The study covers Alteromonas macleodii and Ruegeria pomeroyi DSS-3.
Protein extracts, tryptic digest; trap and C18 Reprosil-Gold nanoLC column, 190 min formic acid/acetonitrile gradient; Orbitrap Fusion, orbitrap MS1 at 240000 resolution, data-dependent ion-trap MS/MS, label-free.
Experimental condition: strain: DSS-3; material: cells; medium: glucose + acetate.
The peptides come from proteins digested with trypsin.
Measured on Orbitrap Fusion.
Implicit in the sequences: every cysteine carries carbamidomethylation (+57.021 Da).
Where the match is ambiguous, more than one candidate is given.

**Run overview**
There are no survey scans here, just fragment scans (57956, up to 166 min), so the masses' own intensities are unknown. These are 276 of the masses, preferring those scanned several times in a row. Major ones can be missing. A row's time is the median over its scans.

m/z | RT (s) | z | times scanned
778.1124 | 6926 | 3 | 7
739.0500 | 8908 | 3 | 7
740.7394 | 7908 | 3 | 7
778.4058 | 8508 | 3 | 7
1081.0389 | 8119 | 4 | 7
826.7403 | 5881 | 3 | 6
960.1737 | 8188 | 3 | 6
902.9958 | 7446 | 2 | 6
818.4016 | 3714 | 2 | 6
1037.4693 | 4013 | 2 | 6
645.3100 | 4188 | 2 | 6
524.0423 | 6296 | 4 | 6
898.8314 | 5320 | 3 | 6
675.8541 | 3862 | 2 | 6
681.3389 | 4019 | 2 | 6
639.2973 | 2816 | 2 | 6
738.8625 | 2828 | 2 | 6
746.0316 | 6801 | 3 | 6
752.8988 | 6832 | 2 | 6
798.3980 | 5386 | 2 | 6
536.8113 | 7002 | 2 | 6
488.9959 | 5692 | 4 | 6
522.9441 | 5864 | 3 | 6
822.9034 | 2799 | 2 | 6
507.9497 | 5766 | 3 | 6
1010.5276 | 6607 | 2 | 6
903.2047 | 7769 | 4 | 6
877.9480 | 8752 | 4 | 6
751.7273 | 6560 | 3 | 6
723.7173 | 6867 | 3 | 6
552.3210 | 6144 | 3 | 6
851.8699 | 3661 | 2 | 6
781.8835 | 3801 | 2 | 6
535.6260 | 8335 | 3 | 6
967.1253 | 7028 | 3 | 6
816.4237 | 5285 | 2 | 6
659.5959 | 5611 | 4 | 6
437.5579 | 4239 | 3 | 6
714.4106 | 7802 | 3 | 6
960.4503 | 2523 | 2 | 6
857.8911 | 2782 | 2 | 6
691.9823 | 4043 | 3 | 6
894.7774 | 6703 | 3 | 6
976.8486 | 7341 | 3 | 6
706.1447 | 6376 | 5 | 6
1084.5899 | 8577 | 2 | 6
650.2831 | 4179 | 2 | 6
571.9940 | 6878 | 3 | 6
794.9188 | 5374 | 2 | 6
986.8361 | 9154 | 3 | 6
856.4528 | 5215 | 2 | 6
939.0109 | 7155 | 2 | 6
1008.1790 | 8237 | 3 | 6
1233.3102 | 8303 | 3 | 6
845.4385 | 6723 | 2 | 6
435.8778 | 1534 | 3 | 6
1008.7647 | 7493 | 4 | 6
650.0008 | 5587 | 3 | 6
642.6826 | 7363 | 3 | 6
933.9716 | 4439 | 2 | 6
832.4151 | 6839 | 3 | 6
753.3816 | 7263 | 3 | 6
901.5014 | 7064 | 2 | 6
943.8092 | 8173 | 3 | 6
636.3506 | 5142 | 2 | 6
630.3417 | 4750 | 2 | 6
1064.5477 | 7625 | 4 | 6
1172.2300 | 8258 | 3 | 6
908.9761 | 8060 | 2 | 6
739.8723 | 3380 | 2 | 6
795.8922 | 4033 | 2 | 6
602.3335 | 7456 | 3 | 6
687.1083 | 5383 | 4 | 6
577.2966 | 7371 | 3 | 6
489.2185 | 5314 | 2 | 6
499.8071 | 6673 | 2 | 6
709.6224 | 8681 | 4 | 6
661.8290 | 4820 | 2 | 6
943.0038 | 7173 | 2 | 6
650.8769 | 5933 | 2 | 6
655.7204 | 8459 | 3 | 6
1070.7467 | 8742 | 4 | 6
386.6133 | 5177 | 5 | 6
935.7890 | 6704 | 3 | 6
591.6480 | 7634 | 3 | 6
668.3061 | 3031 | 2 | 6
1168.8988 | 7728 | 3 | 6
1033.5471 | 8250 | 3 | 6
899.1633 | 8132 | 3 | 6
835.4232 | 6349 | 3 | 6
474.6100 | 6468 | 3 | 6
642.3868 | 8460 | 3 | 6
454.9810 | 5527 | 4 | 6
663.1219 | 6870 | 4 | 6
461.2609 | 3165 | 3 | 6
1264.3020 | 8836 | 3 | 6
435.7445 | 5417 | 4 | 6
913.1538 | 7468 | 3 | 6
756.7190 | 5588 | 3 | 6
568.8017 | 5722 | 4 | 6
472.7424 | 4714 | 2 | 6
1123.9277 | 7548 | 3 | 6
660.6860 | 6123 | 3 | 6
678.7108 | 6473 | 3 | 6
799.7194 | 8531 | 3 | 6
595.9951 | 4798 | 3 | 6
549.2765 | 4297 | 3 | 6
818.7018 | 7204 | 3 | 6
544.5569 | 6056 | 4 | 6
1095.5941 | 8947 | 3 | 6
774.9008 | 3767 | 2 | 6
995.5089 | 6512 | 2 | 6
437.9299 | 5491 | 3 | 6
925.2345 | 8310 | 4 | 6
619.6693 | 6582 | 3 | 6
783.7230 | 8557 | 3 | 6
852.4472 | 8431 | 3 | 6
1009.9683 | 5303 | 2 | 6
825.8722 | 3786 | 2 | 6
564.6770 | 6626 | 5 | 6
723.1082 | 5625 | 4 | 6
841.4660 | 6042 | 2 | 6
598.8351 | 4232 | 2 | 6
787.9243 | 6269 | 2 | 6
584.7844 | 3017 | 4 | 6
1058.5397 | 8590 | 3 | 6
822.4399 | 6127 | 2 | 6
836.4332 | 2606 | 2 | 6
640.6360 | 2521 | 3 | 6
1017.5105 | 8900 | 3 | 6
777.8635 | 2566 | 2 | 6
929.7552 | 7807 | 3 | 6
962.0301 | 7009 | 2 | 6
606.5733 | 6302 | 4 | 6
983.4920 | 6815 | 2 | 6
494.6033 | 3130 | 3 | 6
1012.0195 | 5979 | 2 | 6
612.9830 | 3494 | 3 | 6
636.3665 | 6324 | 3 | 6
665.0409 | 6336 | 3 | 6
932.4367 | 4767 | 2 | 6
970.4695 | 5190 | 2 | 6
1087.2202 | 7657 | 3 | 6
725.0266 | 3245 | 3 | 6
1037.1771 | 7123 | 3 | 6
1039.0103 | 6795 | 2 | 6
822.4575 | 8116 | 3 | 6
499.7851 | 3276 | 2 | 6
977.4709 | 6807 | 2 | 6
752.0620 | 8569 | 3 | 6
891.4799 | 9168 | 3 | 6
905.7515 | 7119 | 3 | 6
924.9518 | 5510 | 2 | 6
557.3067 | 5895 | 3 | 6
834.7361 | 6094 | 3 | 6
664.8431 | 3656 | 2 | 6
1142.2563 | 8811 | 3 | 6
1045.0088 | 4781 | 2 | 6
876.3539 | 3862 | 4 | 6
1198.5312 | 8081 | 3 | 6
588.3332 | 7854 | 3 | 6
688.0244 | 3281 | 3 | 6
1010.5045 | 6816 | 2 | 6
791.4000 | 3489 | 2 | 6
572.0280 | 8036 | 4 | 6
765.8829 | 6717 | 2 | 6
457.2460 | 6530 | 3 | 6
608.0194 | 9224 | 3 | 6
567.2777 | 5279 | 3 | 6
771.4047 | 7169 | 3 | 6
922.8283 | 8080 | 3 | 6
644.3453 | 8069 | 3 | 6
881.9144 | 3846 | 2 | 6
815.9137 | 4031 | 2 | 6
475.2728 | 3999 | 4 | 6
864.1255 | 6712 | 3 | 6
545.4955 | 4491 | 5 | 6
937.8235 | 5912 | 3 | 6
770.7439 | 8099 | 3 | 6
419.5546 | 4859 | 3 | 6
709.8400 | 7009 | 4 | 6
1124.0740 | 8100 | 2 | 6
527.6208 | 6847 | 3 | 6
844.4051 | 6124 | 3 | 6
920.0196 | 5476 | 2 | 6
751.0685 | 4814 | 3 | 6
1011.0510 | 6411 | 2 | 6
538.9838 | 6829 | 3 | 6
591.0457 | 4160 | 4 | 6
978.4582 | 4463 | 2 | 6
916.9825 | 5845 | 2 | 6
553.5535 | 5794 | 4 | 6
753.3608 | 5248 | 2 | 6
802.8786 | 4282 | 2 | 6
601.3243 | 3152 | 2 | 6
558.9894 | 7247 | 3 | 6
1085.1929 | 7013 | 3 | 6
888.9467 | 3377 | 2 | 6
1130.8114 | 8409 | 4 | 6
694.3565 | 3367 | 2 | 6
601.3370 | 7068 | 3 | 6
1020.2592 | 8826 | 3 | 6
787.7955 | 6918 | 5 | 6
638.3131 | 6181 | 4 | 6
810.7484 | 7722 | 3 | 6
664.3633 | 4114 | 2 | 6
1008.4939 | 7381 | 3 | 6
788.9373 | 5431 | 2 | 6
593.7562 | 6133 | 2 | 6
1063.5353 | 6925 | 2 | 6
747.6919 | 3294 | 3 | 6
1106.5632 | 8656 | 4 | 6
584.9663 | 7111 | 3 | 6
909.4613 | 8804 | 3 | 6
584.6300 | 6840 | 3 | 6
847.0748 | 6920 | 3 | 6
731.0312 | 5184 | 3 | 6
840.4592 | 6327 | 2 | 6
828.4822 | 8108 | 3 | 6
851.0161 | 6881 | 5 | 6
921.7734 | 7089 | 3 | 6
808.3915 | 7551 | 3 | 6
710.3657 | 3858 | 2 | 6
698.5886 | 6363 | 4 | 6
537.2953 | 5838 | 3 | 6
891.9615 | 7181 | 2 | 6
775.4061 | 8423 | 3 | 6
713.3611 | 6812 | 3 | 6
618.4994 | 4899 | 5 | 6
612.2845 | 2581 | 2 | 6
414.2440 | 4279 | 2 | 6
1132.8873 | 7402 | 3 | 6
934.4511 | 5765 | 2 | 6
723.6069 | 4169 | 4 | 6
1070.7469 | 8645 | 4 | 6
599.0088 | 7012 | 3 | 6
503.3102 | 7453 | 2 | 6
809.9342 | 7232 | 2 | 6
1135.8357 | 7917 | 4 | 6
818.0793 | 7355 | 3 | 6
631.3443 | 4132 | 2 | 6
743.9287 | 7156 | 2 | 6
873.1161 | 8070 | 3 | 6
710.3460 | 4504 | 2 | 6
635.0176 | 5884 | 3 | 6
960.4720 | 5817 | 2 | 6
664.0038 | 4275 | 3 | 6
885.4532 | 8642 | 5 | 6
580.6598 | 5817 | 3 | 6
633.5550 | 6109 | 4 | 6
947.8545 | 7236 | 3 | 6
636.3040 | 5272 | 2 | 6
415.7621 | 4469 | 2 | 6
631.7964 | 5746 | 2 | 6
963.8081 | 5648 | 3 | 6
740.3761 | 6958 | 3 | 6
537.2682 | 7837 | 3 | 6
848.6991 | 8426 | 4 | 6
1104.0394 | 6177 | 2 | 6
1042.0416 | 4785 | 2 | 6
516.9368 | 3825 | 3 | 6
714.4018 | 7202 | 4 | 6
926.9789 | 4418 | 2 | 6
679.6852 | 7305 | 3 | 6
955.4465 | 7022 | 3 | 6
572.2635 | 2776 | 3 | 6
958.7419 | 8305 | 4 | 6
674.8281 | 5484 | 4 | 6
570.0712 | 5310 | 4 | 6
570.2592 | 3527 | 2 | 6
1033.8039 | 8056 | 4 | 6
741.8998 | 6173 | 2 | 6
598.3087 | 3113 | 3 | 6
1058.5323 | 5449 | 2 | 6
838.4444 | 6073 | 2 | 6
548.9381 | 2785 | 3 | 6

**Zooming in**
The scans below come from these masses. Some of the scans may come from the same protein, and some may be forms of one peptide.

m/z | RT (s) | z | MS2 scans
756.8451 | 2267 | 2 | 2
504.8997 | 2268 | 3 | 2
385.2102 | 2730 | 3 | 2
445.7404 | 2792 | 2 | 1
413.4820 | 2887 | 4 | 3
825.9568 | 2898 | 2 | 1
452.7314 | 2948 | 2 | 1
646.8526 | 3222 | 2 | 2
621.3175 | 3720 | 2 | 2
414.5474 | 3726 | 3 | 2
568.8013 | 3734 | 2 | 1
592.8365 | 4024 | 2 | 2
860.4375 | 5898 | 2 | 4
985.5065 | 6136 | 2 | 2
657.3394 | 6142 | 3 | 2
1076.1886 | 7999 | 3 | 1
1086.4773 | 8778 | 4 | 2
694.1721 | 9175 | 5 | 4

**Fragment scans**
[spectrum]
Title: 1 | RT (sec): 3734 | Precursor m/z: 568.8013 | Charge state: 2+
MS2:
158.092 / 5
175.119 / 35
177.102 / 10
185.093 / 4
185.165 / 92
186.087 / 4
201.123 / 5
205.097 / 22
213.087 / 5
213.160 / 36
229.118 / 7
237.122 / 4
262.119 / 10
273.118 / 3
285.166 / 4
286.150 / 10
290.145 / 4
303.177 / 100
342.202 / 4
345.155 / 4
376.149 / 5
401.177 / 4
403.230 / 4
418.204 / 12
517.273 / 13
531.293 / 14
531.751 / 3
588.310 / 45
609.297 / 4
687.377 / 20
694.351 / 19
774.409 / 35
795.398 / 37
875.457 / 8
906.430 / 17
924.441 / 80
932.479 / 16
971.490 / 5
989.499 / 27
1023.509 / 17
Peptide: IVETYLDQR
ID confidence: near certain, 99%
From: Sulfite reductase, putative (SPO2634, Q5LQ62)
Peaks accounted for: 175.119: y(1) | 303.177: y(2) | 418.204: y(3) | 531.293: y(4) | 694.351: y(5) | 795.398: y(6) | 924.441: y(7) | 1023.509: y(8) | 213.160: b(2) | 342.202: b(3) | 158.092: y(1)-17 | 285.166: y(2)-18 | 286.150: y(2)-17 | 401.177: y(3)-17 | 906.430: y(7)-18 | 185.165: a(2) | 201.123: internal-VE-28 | 229.118: internal-VE
Apparently also in the isolation window: FGGTSVANLDR (2+), giving 205.097: b(2) | 262.119: b(3) | 290.145: y(2) | 403.230: y(3) | 517.273: y(4) | 588.310: y(5) | 687.377: y(6) | 774.409: y(7) | 875.457: y(8) | 932.479: y(9) | 989.499: y(10)

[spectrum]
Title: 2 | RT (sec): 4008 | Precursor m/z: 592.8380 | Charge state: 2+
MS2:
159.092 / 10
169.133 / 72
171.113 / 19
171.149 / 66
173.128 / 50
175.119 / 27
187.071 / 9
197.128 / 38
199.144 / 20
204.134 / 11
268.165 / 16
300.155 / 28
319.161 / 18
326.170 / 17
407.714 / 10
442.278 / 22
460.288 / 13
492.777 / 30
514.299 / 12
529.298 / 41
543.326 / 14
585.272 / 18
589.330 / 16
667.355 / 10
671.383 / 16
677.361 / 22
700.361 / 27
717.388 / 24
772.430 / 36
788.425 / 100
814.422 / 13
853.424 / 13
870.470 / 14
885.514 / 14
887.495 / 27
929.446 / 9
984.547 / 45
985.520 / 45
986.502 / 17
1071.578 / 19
Peptide: SIPVAQEIATR
ID confidence: near certain, 99%
From: Sulfite reductase, putative (SPO2634, Q5LQ62)
Peaks accounted for: 175.119: y(1) | 460.288: y(4) | 589.330: y(5) | 717.388: y(6) | 788.425: y(7) | 887.495: y(8) | 984.547: y(9) | 492.777: y(9)^2 | 442.278: y(4)-18 | 700.361: y(6)-17 | 870.470: y(8)-17 | 173.128: a(2) | 268.165: internal-PVA

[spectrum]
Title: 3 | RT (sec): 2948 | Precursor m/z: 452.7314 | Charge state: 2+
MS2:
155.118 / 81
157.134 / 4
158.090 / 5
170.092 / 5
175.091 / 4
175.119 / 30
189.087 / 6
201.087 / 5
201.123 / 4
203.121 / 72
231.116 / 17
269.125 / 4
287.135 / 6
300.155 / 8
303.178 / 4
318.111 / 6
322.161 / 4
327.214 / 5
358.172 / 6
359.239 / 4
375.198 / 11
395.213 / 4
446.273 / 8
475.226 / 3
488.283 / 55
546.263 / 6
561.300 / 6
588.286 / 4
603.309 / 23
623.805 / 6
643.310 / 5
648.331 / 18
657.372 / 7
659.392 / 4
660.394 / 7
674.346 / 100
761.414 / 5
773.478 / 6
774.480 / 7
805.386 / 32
Peptide: VMADLAER
ID confidence: near certain, 99%
From: Sulfite reductase, putative (SPO2634, Q5LQ62)
Peaks accounted for: 175.119: y(1) | 375.198: y(3) | 488.283: y(4) | 603.309: y(5) | 674.346: y(6) | 805.386: y(7) | 231.116: b(2) | 158.090: y(1)-17 | 287.135: y(2)-17 | 358.172: y(3)-17 | 203.121: a(2) | 201.087: internal-AE | 300.155: internal-ADL | 318.111: internal-MAD
Apparently also in the isolation window: AAISDAISR (2+), giving 446.273: y(4) | 561.300: y(5) | 648.331: y(6) | 761.414: y(7)

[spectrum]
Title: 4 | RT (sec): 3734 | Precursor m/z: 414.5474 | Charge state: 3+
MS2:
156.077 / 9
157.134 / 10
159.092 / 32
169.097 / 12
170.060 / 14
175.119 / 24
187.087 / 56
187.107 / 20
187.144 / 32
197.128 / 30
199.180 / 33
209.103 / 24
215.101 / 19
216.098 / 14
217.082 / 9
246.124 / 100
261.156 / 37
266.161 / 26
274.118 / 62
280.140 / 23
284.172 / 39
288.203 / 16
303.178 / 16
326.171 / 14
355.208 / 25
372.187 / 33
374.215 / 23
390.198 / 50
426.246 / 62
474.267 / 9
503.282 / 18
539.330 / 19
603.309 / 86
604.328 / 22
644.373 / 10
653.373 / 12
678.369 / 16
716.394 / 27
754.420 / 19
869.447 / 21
Peptide: SWVDTNIAAHK
ID confidence: near certain, 99%
From: Sulfite reductase, putative (SPO2634, Q5LQ62)
Peaks accounted for: 284.172: y(2) | 355.208: y(3) | 426.246: y(4) | 539.330: y(5) | 653.373: y(6) | 754.420: y(7) | 869.447: y(8) | 274.118: b(2) | 266.161: y(2)-18 | 246.124: a(2) | 280.140: internal-AAH | 159.092: imm(W)

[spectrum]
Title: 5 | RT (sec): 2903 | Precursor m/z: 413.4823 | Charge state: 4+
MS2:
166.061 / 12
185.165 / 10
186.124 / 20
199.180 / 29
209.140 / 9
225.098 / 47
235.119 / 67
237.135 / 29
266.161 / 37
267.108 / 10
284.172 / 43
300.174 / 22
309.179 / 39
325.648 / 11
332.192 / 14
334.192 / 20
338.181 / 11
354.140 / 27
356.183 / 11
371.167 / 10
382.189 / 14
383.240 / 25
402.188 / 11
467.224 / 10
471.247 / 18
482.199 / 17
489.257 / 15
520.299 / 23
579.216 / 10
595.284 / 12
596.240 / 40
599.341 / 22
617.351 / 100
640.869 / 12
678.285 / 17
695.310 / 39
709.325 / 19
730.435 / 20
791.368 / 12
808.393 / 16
Peptide: ISHEQNVILPHVHK
ID confidence: near certain, 99%
From: Sulfite reductase, putative (SPO2634, Q5LQ62)
Peaks accounted for: 284.172: y(2) | 383.240: y(3) | 520.299: y(4) | 617.351: y(5) | 309.179: y(5)^2 | 730.435: y(6) | 338.181: b(3) | 467.224: b(4) | 595.284: b(5) | 709.325: b(6) | 808.393: b(7) | 266.161: y(2)-18 | 791.368: b(7)-17 | 354.140: internal-SHE | 471.247: internal-PHVH | 482.199: internal-SHEQ

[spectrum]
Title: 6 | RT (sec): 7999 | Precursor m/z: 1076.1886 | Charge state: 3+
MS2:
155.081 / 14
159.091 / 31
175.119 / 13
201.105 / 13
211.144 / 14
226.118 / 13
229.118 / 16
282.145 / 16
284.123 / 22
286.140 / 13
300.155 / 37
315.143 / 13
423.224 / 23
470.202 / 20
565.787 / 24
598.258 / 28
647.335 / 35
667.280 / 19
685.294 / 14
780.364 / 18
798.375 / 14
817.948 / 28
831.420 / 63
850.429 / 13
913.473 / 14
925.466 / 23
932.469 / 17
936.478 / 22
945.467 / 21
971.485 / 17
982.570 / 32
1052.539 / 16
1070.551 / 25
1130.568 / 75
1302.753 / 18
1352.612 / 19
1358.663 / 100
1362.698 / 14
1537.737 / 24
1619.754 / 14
Peptide: IGDWTLDGLVPGEWQ[Deamidated]SLPMPTTPSPSTSQK
ID confidence: likely, 65%
Other contenders: IGDWTLDGLVPGEWQSLPMPTTPSPSTSQK picked at isotope +1, long shot, 25%
From: Pseudouridine synthase (SPO2124, Q5LRK3)
Peaks accounted for (first sequence): 647.335: y(6) | 831.420: y(8) | 932.469: y(9) | 1130.568: y(11) | 565.787: y(11)^2 | 1358.663: y(13) | 286.140: b(3) | 971.485: b(9) | 1070.551: b(10) | 1052.539: b(10)-18 | 155.081: internal-PG | 211.144: internal-LP | 229.118: internal-LD | 282.145: internal-PSP | 284.123: internal-PGE | 300.155: internal-PTT | 470.202: internal-PGEW | 159.091: imm(W)

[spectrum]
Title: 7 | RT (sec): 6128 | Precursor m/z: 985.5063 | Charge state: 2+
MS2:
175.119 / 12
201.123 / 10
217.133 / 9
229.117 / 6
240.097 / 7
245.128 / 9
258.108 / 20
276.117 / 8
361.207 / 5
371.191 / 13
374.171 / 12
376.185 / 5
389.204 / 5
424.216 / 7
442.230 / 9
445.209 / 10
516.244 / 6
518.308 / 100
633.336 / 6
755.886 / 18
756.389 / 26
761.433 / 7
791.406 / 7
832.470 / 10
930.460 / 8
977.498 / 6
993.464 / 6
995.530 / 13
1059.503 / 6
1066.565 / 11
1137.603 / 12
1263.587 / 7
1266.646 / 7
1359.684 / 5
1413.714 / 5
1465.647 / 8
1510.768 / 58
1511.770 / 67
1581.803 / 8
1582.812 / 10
Peptide: TSSLAPFEAAYAKDPVFR
ID confidence: near certain, 99%
From: Sulfite reductase, putative (SPO2634, Q5LQ62)
Peaks accounted for: 175.119: y(1) | 518.308: y(4) | 633.336: y(5) | 761.433: y(6) | 832.470: y(7) | 995.530: y(8) | 1066.565: y(9) | 1137.603: y(10) | 1266.646: y(11) | 1413.714: y(12) | 1510.768: y(13) | 755.886: y(13)^2 | 1581.803: y(14) | 791.406: y(14)^2 | 276.117: b(3) | 389.204: b(4) | 258.108: b(3)-18 | 371.191: b(4)-18 | 442.230: b(5)-18 | 361.207: a(4) | 201.123: internal-SL | 217.133: internal-PF-28 | 245.128: internal-PF | 374.171: internal-PFE | 445.209: internal-APFE | 516.244: internal-PFEAA | 756.389: y(13)^2+i | 1511.770: y(13)+i | 1582.812: y(14)+i

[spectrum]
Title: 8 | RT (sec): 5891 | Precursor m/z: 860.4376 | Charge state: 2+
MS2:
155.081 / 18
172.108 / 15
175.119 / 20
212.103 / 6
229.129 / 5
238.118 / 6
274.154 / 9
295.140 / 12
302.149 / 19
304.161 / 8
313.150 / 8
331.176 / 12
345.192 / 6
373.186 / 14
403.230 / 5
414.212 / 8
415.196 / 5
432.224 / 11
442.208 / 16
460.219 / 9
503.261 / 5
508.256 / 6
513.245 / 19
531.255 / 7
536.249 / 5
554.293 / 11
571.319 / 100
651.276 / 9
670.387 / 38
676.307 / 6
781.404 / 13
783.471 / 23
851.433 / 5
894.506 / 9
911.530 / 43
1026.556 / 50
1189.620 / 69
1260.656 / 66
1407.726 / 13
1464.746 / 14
Peptide: TGPGFAYDQIVPAVER
ID confidence: near certain, 99%
From: Sulfite reductase, putative (SPO2634, Q5LQ62)
Peaks accounted for: 175.119: y(1) | 304.161: y(2) | 403.230: y(3) | 571.319: y(5) | 670.387: y(6) | 783.471: y(7) | 911.530: y(8) | 1026.556: y(9) | 1189.620: y(10) | 1260.656: y(11) | 1407.726: y(12) | 1464.746: y(13) | 781.404: y(14)^2 | 313.150: b(4) | 460.219: b(5) | 531.255: b(6) | 554.293: y(5)-17 | 894.506: y(8)-17 | 238.118: b(3)-18 | 295.140: b(4)-18 | 442.208: b(5)-18 | 513.245: b(6)-18 | 676.307: b(7)-18 | 432.224: a(5) | 503.261: a(6) | 851.433: p-18^2 | 155.081: internal-GP | 212.103: internal-GPG | 302.149: internal-PGF | 373.186: internal-PGFA | 536.249: internal-PGFAY | 651.276: internal-PGFAYD

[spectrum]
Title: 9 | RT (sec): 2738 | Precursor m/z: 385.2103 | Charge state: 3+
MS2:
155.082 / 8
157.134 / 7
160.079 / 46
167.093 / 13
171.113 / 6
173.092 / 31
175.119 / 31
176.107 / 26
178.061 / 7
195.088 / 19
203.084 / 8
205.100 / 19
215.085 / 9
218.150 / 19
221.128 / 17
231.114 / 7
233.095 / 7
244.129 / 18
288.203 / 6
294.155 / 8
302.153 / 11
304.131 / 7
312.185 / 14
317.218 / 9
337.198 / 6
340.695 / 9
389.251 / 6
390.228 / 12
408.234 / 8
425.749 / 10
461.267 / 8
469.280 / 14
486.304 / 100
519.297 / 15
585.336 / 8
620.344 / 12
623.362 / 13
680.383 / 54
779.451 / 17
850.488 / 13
Peptide: MTAAVGHPTLR
ID confidence: near certain, 99%
From: Pseudouridine synthase (SPO2124, Q5LRK3)
Peaks accounted for: 175.119: y(1) | 288.203: y(2) | 389.251: y(3) | 486.304: y(4) | 623.362: y(5) | 312.185: y(5)^2 | 680.383: y(6) | 340.695: y(6)^2 | 779.451: y(7) | 390.228: y(7)^2 | 850.488: y(8) | 425.749: y(8)^2 | 461.267: y(9)^2 | 233.095: b(2) | 304.131: b(3) | 469.280: y(4)-17 | 215.085: b(2)-18 | 205.100: a(2) | 155.082: internal-TA-18 | 167.093: internal-GH-28 | 171.113: internal-AV | 173.092: internal-TA | 195.088: internal-GH | 244.129: internal-TAA | 294.155: internal-VGH

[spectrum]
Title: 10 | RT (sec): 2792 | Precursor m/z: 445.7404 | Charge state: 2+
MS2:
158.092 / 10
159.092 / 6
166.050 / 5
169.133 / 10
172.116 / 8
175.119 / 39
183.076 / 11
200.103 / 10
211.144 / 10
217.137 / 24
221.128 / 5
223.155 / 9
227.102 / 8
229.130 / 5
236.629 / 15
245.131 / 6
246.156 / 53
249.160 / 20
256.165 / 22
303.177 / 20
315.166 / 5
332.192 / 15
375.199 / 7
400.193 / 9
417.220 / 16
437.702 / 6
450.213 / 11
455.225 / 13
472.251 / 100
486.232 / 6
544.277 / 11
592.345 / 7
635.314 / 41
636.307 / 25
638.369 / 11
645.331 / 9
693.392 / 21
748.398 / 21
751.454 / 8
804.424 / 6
Peptide: AALYPEAR
ID confidence: near certain, 99%
From: Sulfite reductase, putative (SPO2634, Q5LQ62)
Peaks accounted for: 175.119: y(1) | 246.156: y(2) | 375.199: y(3) | 472.251: y(4) | 236.629: y(4)^2 | 635.314: y(5) | 748.398: y(6) | 256.165: b(3) | 158.092: y(1)-17 | 229.130: y(2)-17 | 455.225: y(4)-17 | 227.102: internal-PE

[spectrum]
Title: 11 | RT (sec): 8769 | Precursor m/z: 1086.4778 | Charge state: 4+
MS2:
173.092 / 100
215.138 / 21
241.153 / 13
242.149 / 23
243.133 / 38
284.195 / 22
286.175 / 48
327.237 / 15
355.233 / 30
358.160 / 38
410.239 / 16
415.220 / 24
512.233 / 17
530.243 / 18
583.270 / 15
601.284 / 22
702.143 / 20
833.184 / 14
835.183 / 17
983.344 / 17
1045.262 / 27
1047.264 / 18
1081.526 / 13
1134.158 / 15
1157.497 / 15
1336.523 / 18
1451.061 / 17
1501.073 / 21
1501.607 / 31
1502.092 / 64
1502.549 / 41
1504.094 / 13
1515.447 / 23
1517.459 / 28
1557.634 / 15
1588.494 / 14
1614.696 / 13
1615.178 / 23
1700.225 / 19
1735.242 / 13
Peptide: unidentified

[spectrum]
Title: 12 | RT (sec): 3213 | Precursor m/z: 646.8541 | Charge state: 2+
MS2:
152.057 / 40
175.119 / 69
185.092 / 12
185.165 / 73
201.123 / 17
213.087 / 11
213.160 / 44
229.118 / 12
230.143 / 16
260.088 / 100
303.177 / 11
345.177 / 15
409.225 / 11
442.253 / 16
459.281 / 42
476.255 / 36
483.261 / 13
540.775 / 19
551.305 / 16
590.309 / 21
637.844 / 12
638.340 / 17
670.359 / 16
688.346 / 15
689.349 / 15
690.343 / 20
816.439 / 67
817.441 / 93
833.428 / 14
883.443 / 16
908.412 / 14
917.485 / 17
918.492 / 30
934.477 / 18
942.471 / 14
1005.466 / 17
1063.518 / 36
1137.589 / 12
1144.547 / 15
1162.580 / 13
Relative to scan 1, the neutral mass is about 156.11 Da heavier. Shared peaks include scan 1's b(2) and y(1). Moved by the same mass: scan 1's y(2) to 459.281 (y(3) here).
Peptide: IVETYLDQRR
ID confidence: near certain, 98%
From: Sulfite reductase, putative (SPO2634, Q5LQ62)
Peaks accounted for: 175.119: y(1) | 459.281: y(3) | 476.255: y(7)^2 | 540.775: y(8)^2 | 590.309: y(9)^2 | 213.160: b(2) | 442.253: y(3)-17 | 670.359: y(5)-17 | 833.428: y(6)-17 | 934.477: y(7)-17 | 1063.518: y(8)-17 | 1162.580: y(9)-17 | 185.165: a(2) | 637.844: p-18^2 | 638.340: p-17^2 | 201.123: internal-VE-28 | 229.118: internal-VE

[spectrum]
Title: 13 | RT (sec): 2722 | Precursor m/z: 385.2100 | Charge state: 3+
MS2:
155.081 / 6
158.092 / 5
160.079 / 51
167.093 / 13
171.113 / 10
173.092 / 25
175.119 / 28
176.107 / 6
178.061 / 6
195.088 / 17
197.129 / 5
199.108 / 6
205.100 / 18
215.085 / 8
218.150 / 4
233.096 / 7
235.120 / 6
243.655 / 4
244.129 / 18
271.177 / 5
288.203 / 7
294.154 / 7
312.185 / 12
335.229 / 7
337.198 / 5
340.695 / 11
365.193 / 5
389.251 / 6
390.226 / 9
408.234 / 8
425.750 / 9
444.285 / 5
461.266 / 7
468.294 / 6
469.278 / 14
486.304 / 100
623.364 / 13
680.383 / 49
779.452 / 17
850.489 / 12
The same precursor as scan 9 and at about the same time. Shared peaks include scan 9's y(5)^2, y(6), y(6)^2, y(7), y(7)^2, y(8), y(8)^2 and y(9)^2.
Peptide: MTAAVGHPTLR
ID confidence: near certain, 99%
From: Pseudouridine synthase (SPO2124, Q5LRK3)
Peaks accounted for: 175.119: y(1) | 288.203: y(2) | 389.251: y(3) | 486.304: y(4) | 243.655: y(4)^2 | 623.364: y(5) | 312.185: y(5)^2 | 680.383: y(6) | 340.695: y(6)^2 | 779.452: y(7) | 390.226: y(7)^2 | 850.489: y(8) | 425.750: y(8)^2 | 461.266: y(9)^2 | 233.096: b(2) | 158.092: y(1)-17 | 271.177: y(2)-17 | 468.294: y(4)-18 | 469.278: y(4)-17 | 215.085: b(2)-18 | 205.100: a(2) | 155.081: internal-TA-18 | 167.093: internal-GH-28 | 171.113: internal-AV | 173.092: internal-TA | 195.088: internal-GH | 199.108: internal-PT | 235.120: internal-HP | 244.129: internal-TAA | 294.154: internal-VGH | 365.193: internal-AVGH

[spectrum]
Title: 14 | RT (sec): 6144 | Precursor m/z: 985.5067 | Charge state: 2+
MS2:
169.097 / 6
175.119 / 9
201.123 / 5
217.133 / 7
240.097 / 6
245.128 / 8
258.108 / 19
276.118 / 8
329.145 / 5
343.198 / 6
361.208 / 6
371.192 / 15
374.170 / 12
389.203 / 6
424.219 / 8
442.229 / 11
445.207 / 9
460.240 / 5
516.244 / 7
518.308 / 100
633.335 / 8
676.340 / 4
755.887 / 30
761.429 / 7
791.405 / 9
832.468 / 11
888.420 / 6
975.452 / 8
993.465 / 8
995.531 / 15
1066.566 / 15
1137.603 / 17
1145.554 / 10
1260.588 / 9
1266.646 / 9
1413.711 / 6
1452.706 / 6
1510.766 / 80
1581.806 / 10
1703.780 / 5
The same precursor as scan 7 and at about the same time. The peaks in common include scan 7's y(9), y(10), y(11), y(12), y(13), y(13)^2, y(14) and y(14)^2.
Peptide: TSSLAPFEAAYAKDPVFR
ID confidence: near certain, 99%
From: Sulfite reductase, putative (SPO2634, Q5LQ62)
Peaks accounted for: 175.119: y(1) | 518.308: y(4) | 633.335: y(5) | 761.429: y(6) | 832.468: y(7) | 995.531: y(8) | 1066.566: y(9) | 1137.603: y(10) | 1266.646: y(11) | 1413.711: y(12) | 1510.766: y(13) | 755.887: y(13)^2 | 1581.806: y(14) | 791.405: y(14)^2 | 276.118: b(3) | 389.203: b(4) | 460.240: b(5) | 1452.706: b(14) | 258.108: b(3)-18 | 371.192: b(4)-18 | 442.229: b(5)-18 | 361.208: a(4) | 201.123: internal-SL | 217.133: internal-PF-28 | 245.128: internal-PF | 374.170: internal-PFE | 445.207: internal-APFE | 516.244: internal-PFEAA
Apparently also in the isolation window: APVDGGTIDGLSPDEWVSR (2+), giving 169.097: b(2) | 676.340: y(5) | 888.420: y(7) | 975.452: y(8) | 1145.554: y(10) | 1260.588: y(11) | 1703.780: y(16)

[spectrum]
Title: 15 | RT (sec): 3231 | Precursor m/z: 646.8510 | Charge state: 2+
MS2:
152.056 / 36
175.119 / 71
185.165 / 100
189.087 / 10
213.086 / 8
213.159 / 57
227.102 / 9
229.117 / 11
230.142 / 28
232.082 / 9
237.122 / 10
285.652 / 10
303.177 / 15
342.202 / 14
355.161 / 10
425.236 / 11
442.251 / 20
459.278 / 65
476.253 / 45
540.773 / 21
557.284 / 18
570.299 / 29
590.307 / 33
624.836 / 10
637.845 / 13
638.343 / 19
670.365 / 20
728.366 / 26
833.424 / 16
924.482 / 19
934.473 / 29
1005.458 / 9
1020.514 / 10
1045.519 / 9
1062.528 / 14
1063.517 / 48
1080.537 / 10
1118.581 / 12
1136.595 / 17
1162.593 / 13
The same precursor as scan 12 and at about the same time. Recurring here: that scan's b(2), y(1), y(3), y(7)^2, y(8)^2 and y(9)^2.
Peptide: IVETYLDQRR
ID confidence: near certain, 99%
From: Sulfite reductase, putative (SPO2634, Q5LQ62)
Peaks accounted for: 175.119: y(1) | 459.278: y(3) | 476.253: y(7)^2 | 1080.537: y(8) | 540.773: y(8)^2 | 590.307: y(9)^2 | 213.159: b(2) | 342.202: b(3) | 1118.581: b(9) | 442.251: y(3)-17 | 670.365: y(5)-17 | 833.424: y(6)-17 | 934.473: y(7)-17 | 1062.528: y(8)-18 | 1063.517: y(8)-17 | 1162.593: y(9)-17 | 425.236: b(4)-18 | 185.165: a(2) | 637.845: p-18^2 | 638.343: p-17^2 | 229.117: internal-VE

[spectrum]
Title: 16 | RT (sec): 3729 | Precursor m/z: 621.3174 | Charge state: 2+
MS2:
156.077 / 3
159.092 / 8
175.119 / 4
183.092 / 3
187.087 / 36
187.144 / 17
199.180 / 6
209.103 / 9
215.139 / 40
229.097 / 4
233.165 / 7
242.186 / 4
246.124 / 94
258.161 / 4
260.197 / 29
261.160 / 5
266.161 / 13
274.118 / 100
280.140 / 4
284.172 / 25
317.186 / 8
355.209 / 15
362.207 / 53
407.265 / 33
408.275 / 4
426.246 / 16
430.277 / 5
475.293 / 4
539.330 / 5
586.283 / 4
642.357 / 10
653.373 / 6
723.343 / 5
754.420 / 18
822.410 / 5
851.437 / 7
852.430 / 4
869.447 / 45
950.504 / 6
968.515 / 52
The same neutral mass as scan 4, at another charge and at about the same time. Recurring here: that scan's b(2), y(2), y(3), y(4), y(5), y(6), y(7) and y(8).
Peptide: SWVDTNIAAHK
ID confidence: near certain, 99%
From: Sulfite reductase, putative (SPO2634, Q5LQ62)
Peaks accounted for: 284.172: y(2) | 355.209: y(3) | 426.246: y(4) | 539.330: y(5) | 653.373: y(6) | 754.420: y(7) | 869.447: y(8) | 968.515: y(9) | 274.118: b(2) | 266.161: y(2)-18 | 851.437: y(8)-18 | 950.504: y(9)-18 | 246.124: a(2) | 209.103: internal-AH | 280.140: internal-AAH | 159.092: imm(W)

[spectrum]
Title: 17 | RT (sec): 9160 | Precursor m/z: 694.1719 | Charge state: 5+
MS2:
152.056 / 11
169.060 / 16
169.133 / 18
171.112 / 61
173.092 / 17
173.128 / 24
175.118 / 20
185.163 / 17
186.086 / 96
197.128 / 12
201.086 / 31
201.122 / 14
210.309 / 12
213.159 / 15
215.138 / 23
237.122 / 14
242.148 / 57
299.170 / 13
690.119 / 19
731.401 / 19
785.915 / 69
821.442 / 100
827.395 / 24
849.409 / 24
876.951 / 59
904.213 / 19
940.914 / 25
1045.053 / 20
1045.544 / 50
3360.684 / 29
Peptide: no confident match

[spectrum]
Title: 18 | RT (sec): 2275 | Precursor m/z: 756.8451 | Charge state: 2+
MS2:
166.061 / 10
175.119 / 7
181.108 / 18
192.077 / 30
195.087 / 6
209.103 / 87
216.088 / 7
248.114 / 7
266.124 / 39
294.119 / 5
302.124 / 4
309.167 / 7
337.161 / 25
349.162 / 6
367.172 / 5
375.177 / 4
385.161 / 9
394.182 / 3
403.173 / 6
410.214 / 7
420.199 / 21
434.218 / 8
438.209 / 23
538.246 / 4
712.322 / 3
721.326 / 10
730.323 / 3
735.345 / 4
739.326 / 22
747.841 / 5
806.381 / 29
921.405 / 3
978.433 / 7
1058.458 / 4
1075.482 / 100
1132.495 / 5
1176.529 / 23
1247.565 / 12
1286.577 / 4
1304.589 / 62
Peptide: AHGATPGDATAEQMR
ID confidence: near certain, 99%
From: Sulfite reductase, putative (SPO2634, Q5LQ62)
Peaks accounted for: 175.119: y(1) | 434.218: y(3) | 735.345: y(6) | 806.381: y(7) | 921.405: y(8) | 978.433: y(9) | 1075.482: y(10) | 538.246: y(10)^2 | 1176.529: y(11) | 1247.565: y(12) | 1304.589: y(13) | 721.326: y(14)^2 | 209.103: b(2) | 266.124: b(3) | 337.161: b(4) | 438.209: b(5) | 1058.458: y(10)-17 | 1286.577: y(13)-18 | 712.322: y(14)-18^2 | 248.114: b(3)-18 | 420.199: b(5)-18 | 181.108: a(2) | 309.167: a(4) | 410.214: a(5) | 747.841: p-18^2 | 195.087: internal-HG | 367.172: internal-HGAT

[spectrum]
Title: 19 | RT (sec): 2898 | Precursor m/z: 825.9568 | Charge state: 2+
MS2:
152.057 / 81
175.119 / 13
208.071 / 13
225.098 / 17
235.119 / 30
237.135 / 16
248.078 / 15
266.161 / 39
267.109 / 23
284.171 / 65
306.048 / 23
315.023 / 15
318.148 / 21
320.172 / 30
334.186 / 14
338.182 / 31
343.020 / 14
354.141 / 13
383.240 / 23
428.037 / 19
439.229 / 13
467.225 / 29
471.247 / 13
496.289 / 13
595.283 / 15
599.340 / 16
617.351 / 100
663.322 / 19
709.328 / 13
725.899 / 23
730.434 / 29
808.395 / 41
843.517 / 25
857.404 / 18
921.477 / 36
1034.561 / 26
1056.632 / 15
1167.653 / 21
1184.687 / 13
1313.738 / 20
The same neutral mass as scan 5, at another charge and at about the same time. Shared peaks include that scan's b(4), b(5), b(6), b(7), y(2), y(3), y(5) and y(6).
Peptide: ISHEQNVILPHVHK
ID confidence: near certain, 99%
From: Sulfite reductase, putative (SPO2634, Q5LQ62)
Peaks accounted for: 284.171: y(2) | 383.240: y(3) | 617.351: y(5) | 730.434: y(6) | 843.517: y(7) | 1056.632: y(9) | 1184.687: y(10) | 1313.738: y(11) | 725.899: y(12)^2 | 338.182: b(3) | 467.225: b(4) | 595.283: b(5) | 709.328: b(6) | 808.395: b(7) | 921.477: b(8) | 1034.561: b(9) | 266.161: y(2)-18 | 1167.653: y(10)-17 | 320.172: b(3)-18 | 439.229: a(4) | 225.098: internal-SH | 235.119: internal-PH | 237.135: internal-HV | 267.109: internal-HE | 334.186: internal-PHV | 354.141: internal-SHE | 471.247: internal-PHVH

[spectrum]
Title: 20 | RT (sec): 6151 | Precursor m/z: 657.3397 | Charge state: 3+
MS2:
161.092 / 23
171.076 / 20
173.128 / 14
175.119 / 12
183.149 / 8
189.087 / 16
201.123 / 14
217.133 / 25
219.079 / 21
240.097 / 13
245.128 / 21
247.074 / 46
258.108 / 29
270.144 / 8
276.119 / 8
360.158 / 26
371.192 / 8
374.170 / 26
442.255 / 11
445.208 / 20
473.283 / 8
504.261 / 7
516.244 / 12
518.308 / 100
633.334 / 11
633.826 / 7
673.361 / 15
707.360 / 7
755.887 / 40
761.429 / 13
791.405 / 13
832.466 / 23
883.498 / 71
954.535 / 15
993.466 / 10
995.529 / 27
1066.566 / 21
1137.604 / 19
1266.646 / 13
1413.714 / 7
The same neutral mass as scan 7, in a different charge state and at about the same time. Shared peaks include that scan's y(7), y(8), y(9), y(10), y(11), y(12), y(13)^2 and y(14)^2.
Peptide: TSSLAPFEAAYAKDPVFR
ID confidence: near certain, 99%
From: Sulfite reductase, putative (SPO2634, Q5LQ62)
Peaks accounted for: 175.119: y(1) | 518.308: y(4) | 633.334: y(5) | 761.429: y(6) | 832.466: y(7) | 995.529: y(8) | 1066.566: y(9) | 1137.604: y(10) | 1266.646: y(11) | 633.826: y(11)^2 | 1413.714: y(12) | 707.360: y(12)^2 | 755.887: y(13)^2 | 791.405: y(14)^2 | 189.087: b(2) | 276.119: b(3) | 171.076: b(2)-18 | 258.108: b(3)-18 | 371.192: b(4)-18 | 161.092: a(2) | 173.128: internal-SL-28 | 201.123: internal-SL | 217.133: internal-PF-28 | 245.128: internal-PF | 374.170: internal-PFE | 445.208: internal-APFE | 516.244: internal-PFEAA

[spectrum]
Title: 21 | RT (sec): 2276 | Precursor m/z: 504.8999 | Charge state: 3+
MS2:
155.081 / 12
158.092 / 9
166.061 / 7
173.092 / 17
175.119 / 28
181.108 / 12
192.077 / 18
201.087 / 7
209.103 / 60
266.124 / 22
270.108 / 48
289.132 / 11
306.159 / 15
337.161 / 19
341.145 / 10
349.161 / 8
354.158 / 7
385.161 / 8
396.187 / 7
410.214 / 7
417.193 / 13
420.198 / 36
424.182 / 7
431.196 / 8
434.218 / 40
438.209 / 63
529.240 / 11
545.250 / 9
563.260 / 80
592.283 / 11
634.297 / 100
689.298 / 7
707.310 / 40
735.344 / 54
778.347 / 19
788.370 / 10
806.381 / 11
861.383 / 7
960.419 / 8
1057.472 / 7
Same neutral mass as scan 18, at another charge and at about the same time. The peaks in common include scan 18's b(2), b(3), b(4), b(5), y(1), y(3), y(6) and y(7).
Peptide: AHGATPGDATAEQMR
ID confidence: near certain, 99%
From: Sulfite reductase, putative (SPO2634, Q5LQ62)
Peaks accounted for: 175.119: y(1) | 306.159: y(2) | 434.218: y(3) | 563.260: y(4) | 634.297: y(5) | 735.344: y(6) | 806.381: y(7) | 209.103: b(2) | 266.124: b(3) | 337.161: b(4) | 438.209: b(5) | 592.283: b(7) | 707.310: b(8) | 354.158: b(8)^2 | 778.347: b(9) | 158.092: y(1)-17 | 289.132: y(2)-17 | 417.193: y(3)-17 | 545.250: y(4)-18 | 788.370: y(7)-18 | 960.419: y(9)-18 | 1057.472: y(10)-18 | 529.240: y(10)-18^2 | 420.198: b(5)-18 | 689.298: b(8)-18 | 861.383: b(10)-18 | 431.196: b(10)-18^2 | 181.108: a(2) | 410.214: a(5) | 155.081: internal-PG | 173.092: internal-AT | 201.087: internal-AE | 270.108: internal-PGD | 341.145: internal-PGDA

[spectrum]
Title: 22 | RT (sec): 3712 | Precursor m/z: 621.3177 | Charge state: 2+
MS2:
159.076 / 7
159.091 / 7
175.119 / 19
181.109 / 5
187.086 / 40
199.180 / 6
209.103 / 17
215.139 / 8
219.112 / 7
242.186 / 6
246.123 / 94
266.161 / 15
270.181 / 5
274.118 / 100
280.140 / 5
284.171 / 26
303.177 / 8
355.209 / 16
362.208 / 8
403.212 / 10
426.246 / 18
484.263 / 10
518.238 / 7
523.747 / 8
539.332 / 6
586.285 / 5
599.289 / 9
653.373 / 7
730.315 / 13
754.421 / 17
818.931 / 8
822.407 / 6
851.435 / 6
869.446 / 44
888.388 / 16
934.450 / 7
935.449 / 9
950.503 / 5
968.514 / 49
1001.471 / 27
Same neutral mass as scan 4, at another charge and at about the same time. Recurring here: scan 4's b(2), y(2), y(3), y(4), y(5), y(6), y(7) and y(8).
Peptide: SWVDTNIAAHK
ID confidence: near certain, 99%
From: Sulfite reductase, putative (SPO2634, Q5LQ62)
Peaks accounted for: 284.171: y(2) | 355.209: y(3) | 426.246: y(4) | 539.332: y(5) | 653.373: y(6) | 754.421: y(7) | 869.446: y(8) | 968.514: y(9) | 274.118: b(2) | 266.161: y(2)-18 | 851.435: y(8)-18 | 950.503: y(9)-18 | 246.123: a(2) | 181.109: internal-AH-28 | 209.103: internal-AH | 280.140: internal-AAH | 159.091: imm(W)

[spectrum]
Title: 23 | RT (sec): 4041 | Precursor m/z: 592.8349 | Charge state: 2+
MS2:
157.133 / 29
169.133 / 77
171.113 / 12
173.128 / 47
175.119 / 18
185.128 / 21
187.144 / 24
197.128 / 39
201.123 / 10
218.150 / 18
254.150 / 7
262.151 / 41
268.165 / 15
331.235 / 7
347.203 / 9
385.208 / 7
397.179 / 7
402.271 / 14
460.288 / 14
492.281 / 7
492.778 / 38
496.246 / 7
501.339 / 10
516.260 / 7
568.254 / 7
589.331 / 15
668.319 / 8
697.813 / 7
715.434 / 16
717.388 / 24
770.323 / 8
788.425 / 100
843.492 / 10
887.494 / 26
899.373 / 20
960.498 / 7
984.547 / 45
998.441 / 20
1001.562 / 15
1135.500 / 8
Same precursor as scan 2. The peaks in common include scan 2's y(1), y(4), y(5), y(6), y(7), y(8), y(9) and y(9)^2.
Peptide: SIPVAQEIATR
ID confidence: near certain, 99%
From: Sulfite reductase, putative (SPO2634, Q5LQ62)
Peaks accounted for: 175.119: y(1) | 347.203: y(3) | 460.288: y(4) | 589.331: y(5) | 717.388: y(6) | 788.425: y(7) | 887.494: y(8) | 984.547: y(9) | 492.778: y(9)^2 | 201.123: b(2) | 173.128: a(2) | 169.133: internal-PV-28 | 171.113: internal-VA | 197.128: internal-PV | 268.165: internal-PVA
Apparently also in the isolation window: LAGTQDVVAIAK (2+), giving 185.128: b(2) | 218.150: y(2) | 331.235: y(3) | 402.271: y(4) | 501.339: y(5) | 715.434: y(7) | 843.492: y(8) | 1001.562: y(10)

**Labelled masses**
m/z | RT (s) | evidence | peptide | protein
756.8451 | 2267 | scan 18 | AHGATPGDATAEQMR | Sulfite reductase, putative (Q5LQ62)
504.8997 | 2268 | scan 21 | AHGATPGDATAEQMR | Sulfite reductase, putative (Q5LQ62)
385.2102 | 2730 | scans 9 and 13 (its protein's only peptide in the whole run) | MTAAVGHPTLR | Pseudouridine synthase (Q5LRK3) (rests on one peptide)
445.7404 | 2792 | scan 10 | AALYPEAR | Sulfite reductase, putative (Q5LQ62)
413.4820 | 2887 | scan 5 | ISHEQNVILPHVHK | Sulfite reductase, putative (Q5LQ62)
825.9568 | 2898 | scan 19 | ISHEQNVILPHVHK | Sulfite reductase, putative (Q5LQ62)
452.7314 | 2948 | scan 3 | VMADLAER | Sulfite reductase, putative (Q5LQ62)
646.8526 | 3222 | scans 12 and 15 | IVETYLDQRR | Sulfite reductase, putative (Q5LQ62)
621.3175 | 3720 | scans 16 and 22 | SWVDTNIAAHK | Sulfite reductase, putative (Q5LQ62)
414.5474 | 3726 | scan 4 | SWVDTNIAAHK | Sulfite reductase, putative (Q5LQ62)
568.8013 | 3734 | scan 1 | IVETYLDQR | Sulfite reductase, putative (Q5LQ62)
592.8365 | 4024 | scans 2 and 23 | SIPVAQEIATR | Sulfite reductase, putative (Q5LQ62)
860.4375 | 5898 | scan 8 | TGPGFAYDQIVPAVER | Sulfite reductase, putative (Q5LQ62)
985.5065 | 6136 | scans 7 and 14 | TSSLAPFEAAYAKDPVFR | Sulfite reductase, putative (Q5LQ62)
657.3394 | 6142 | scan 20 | TSSLAPFEAAYAKDPVFR | Sulfite reductase, putative (Q5LQ62)
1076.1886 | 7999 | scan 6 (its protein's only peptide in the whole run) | IGDWTLDGLVPGEWQ[Deamidated]SLPMPTTPSPSTSQK (uncertain) | Pseudouridine synthase (Q5LRK3) (rests on one peptide)
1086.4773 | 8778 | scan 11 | unlabelled | -
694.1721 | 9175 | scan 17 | unlabelled | -

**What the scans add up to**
- Scans 1, 2, 3, 4, 5, 7, 8, 10, 12, 14, 15, 16, 18, 19, 20, 21, 22 and 23: 10 peptides of Sulfite reductase, putative (SPO2634, Q5LQ62). These scans cover residues 299-327, 340-362, 370-383, 425-435, 498-523 and 543-550 of its 554 residues.
- Scans 6, 9 and 13: 2 peptides of Pseudouridine synthase (SPO2124, Q5LRK3). These scans cover residues 150-160 and 166-195 of its 200 residues.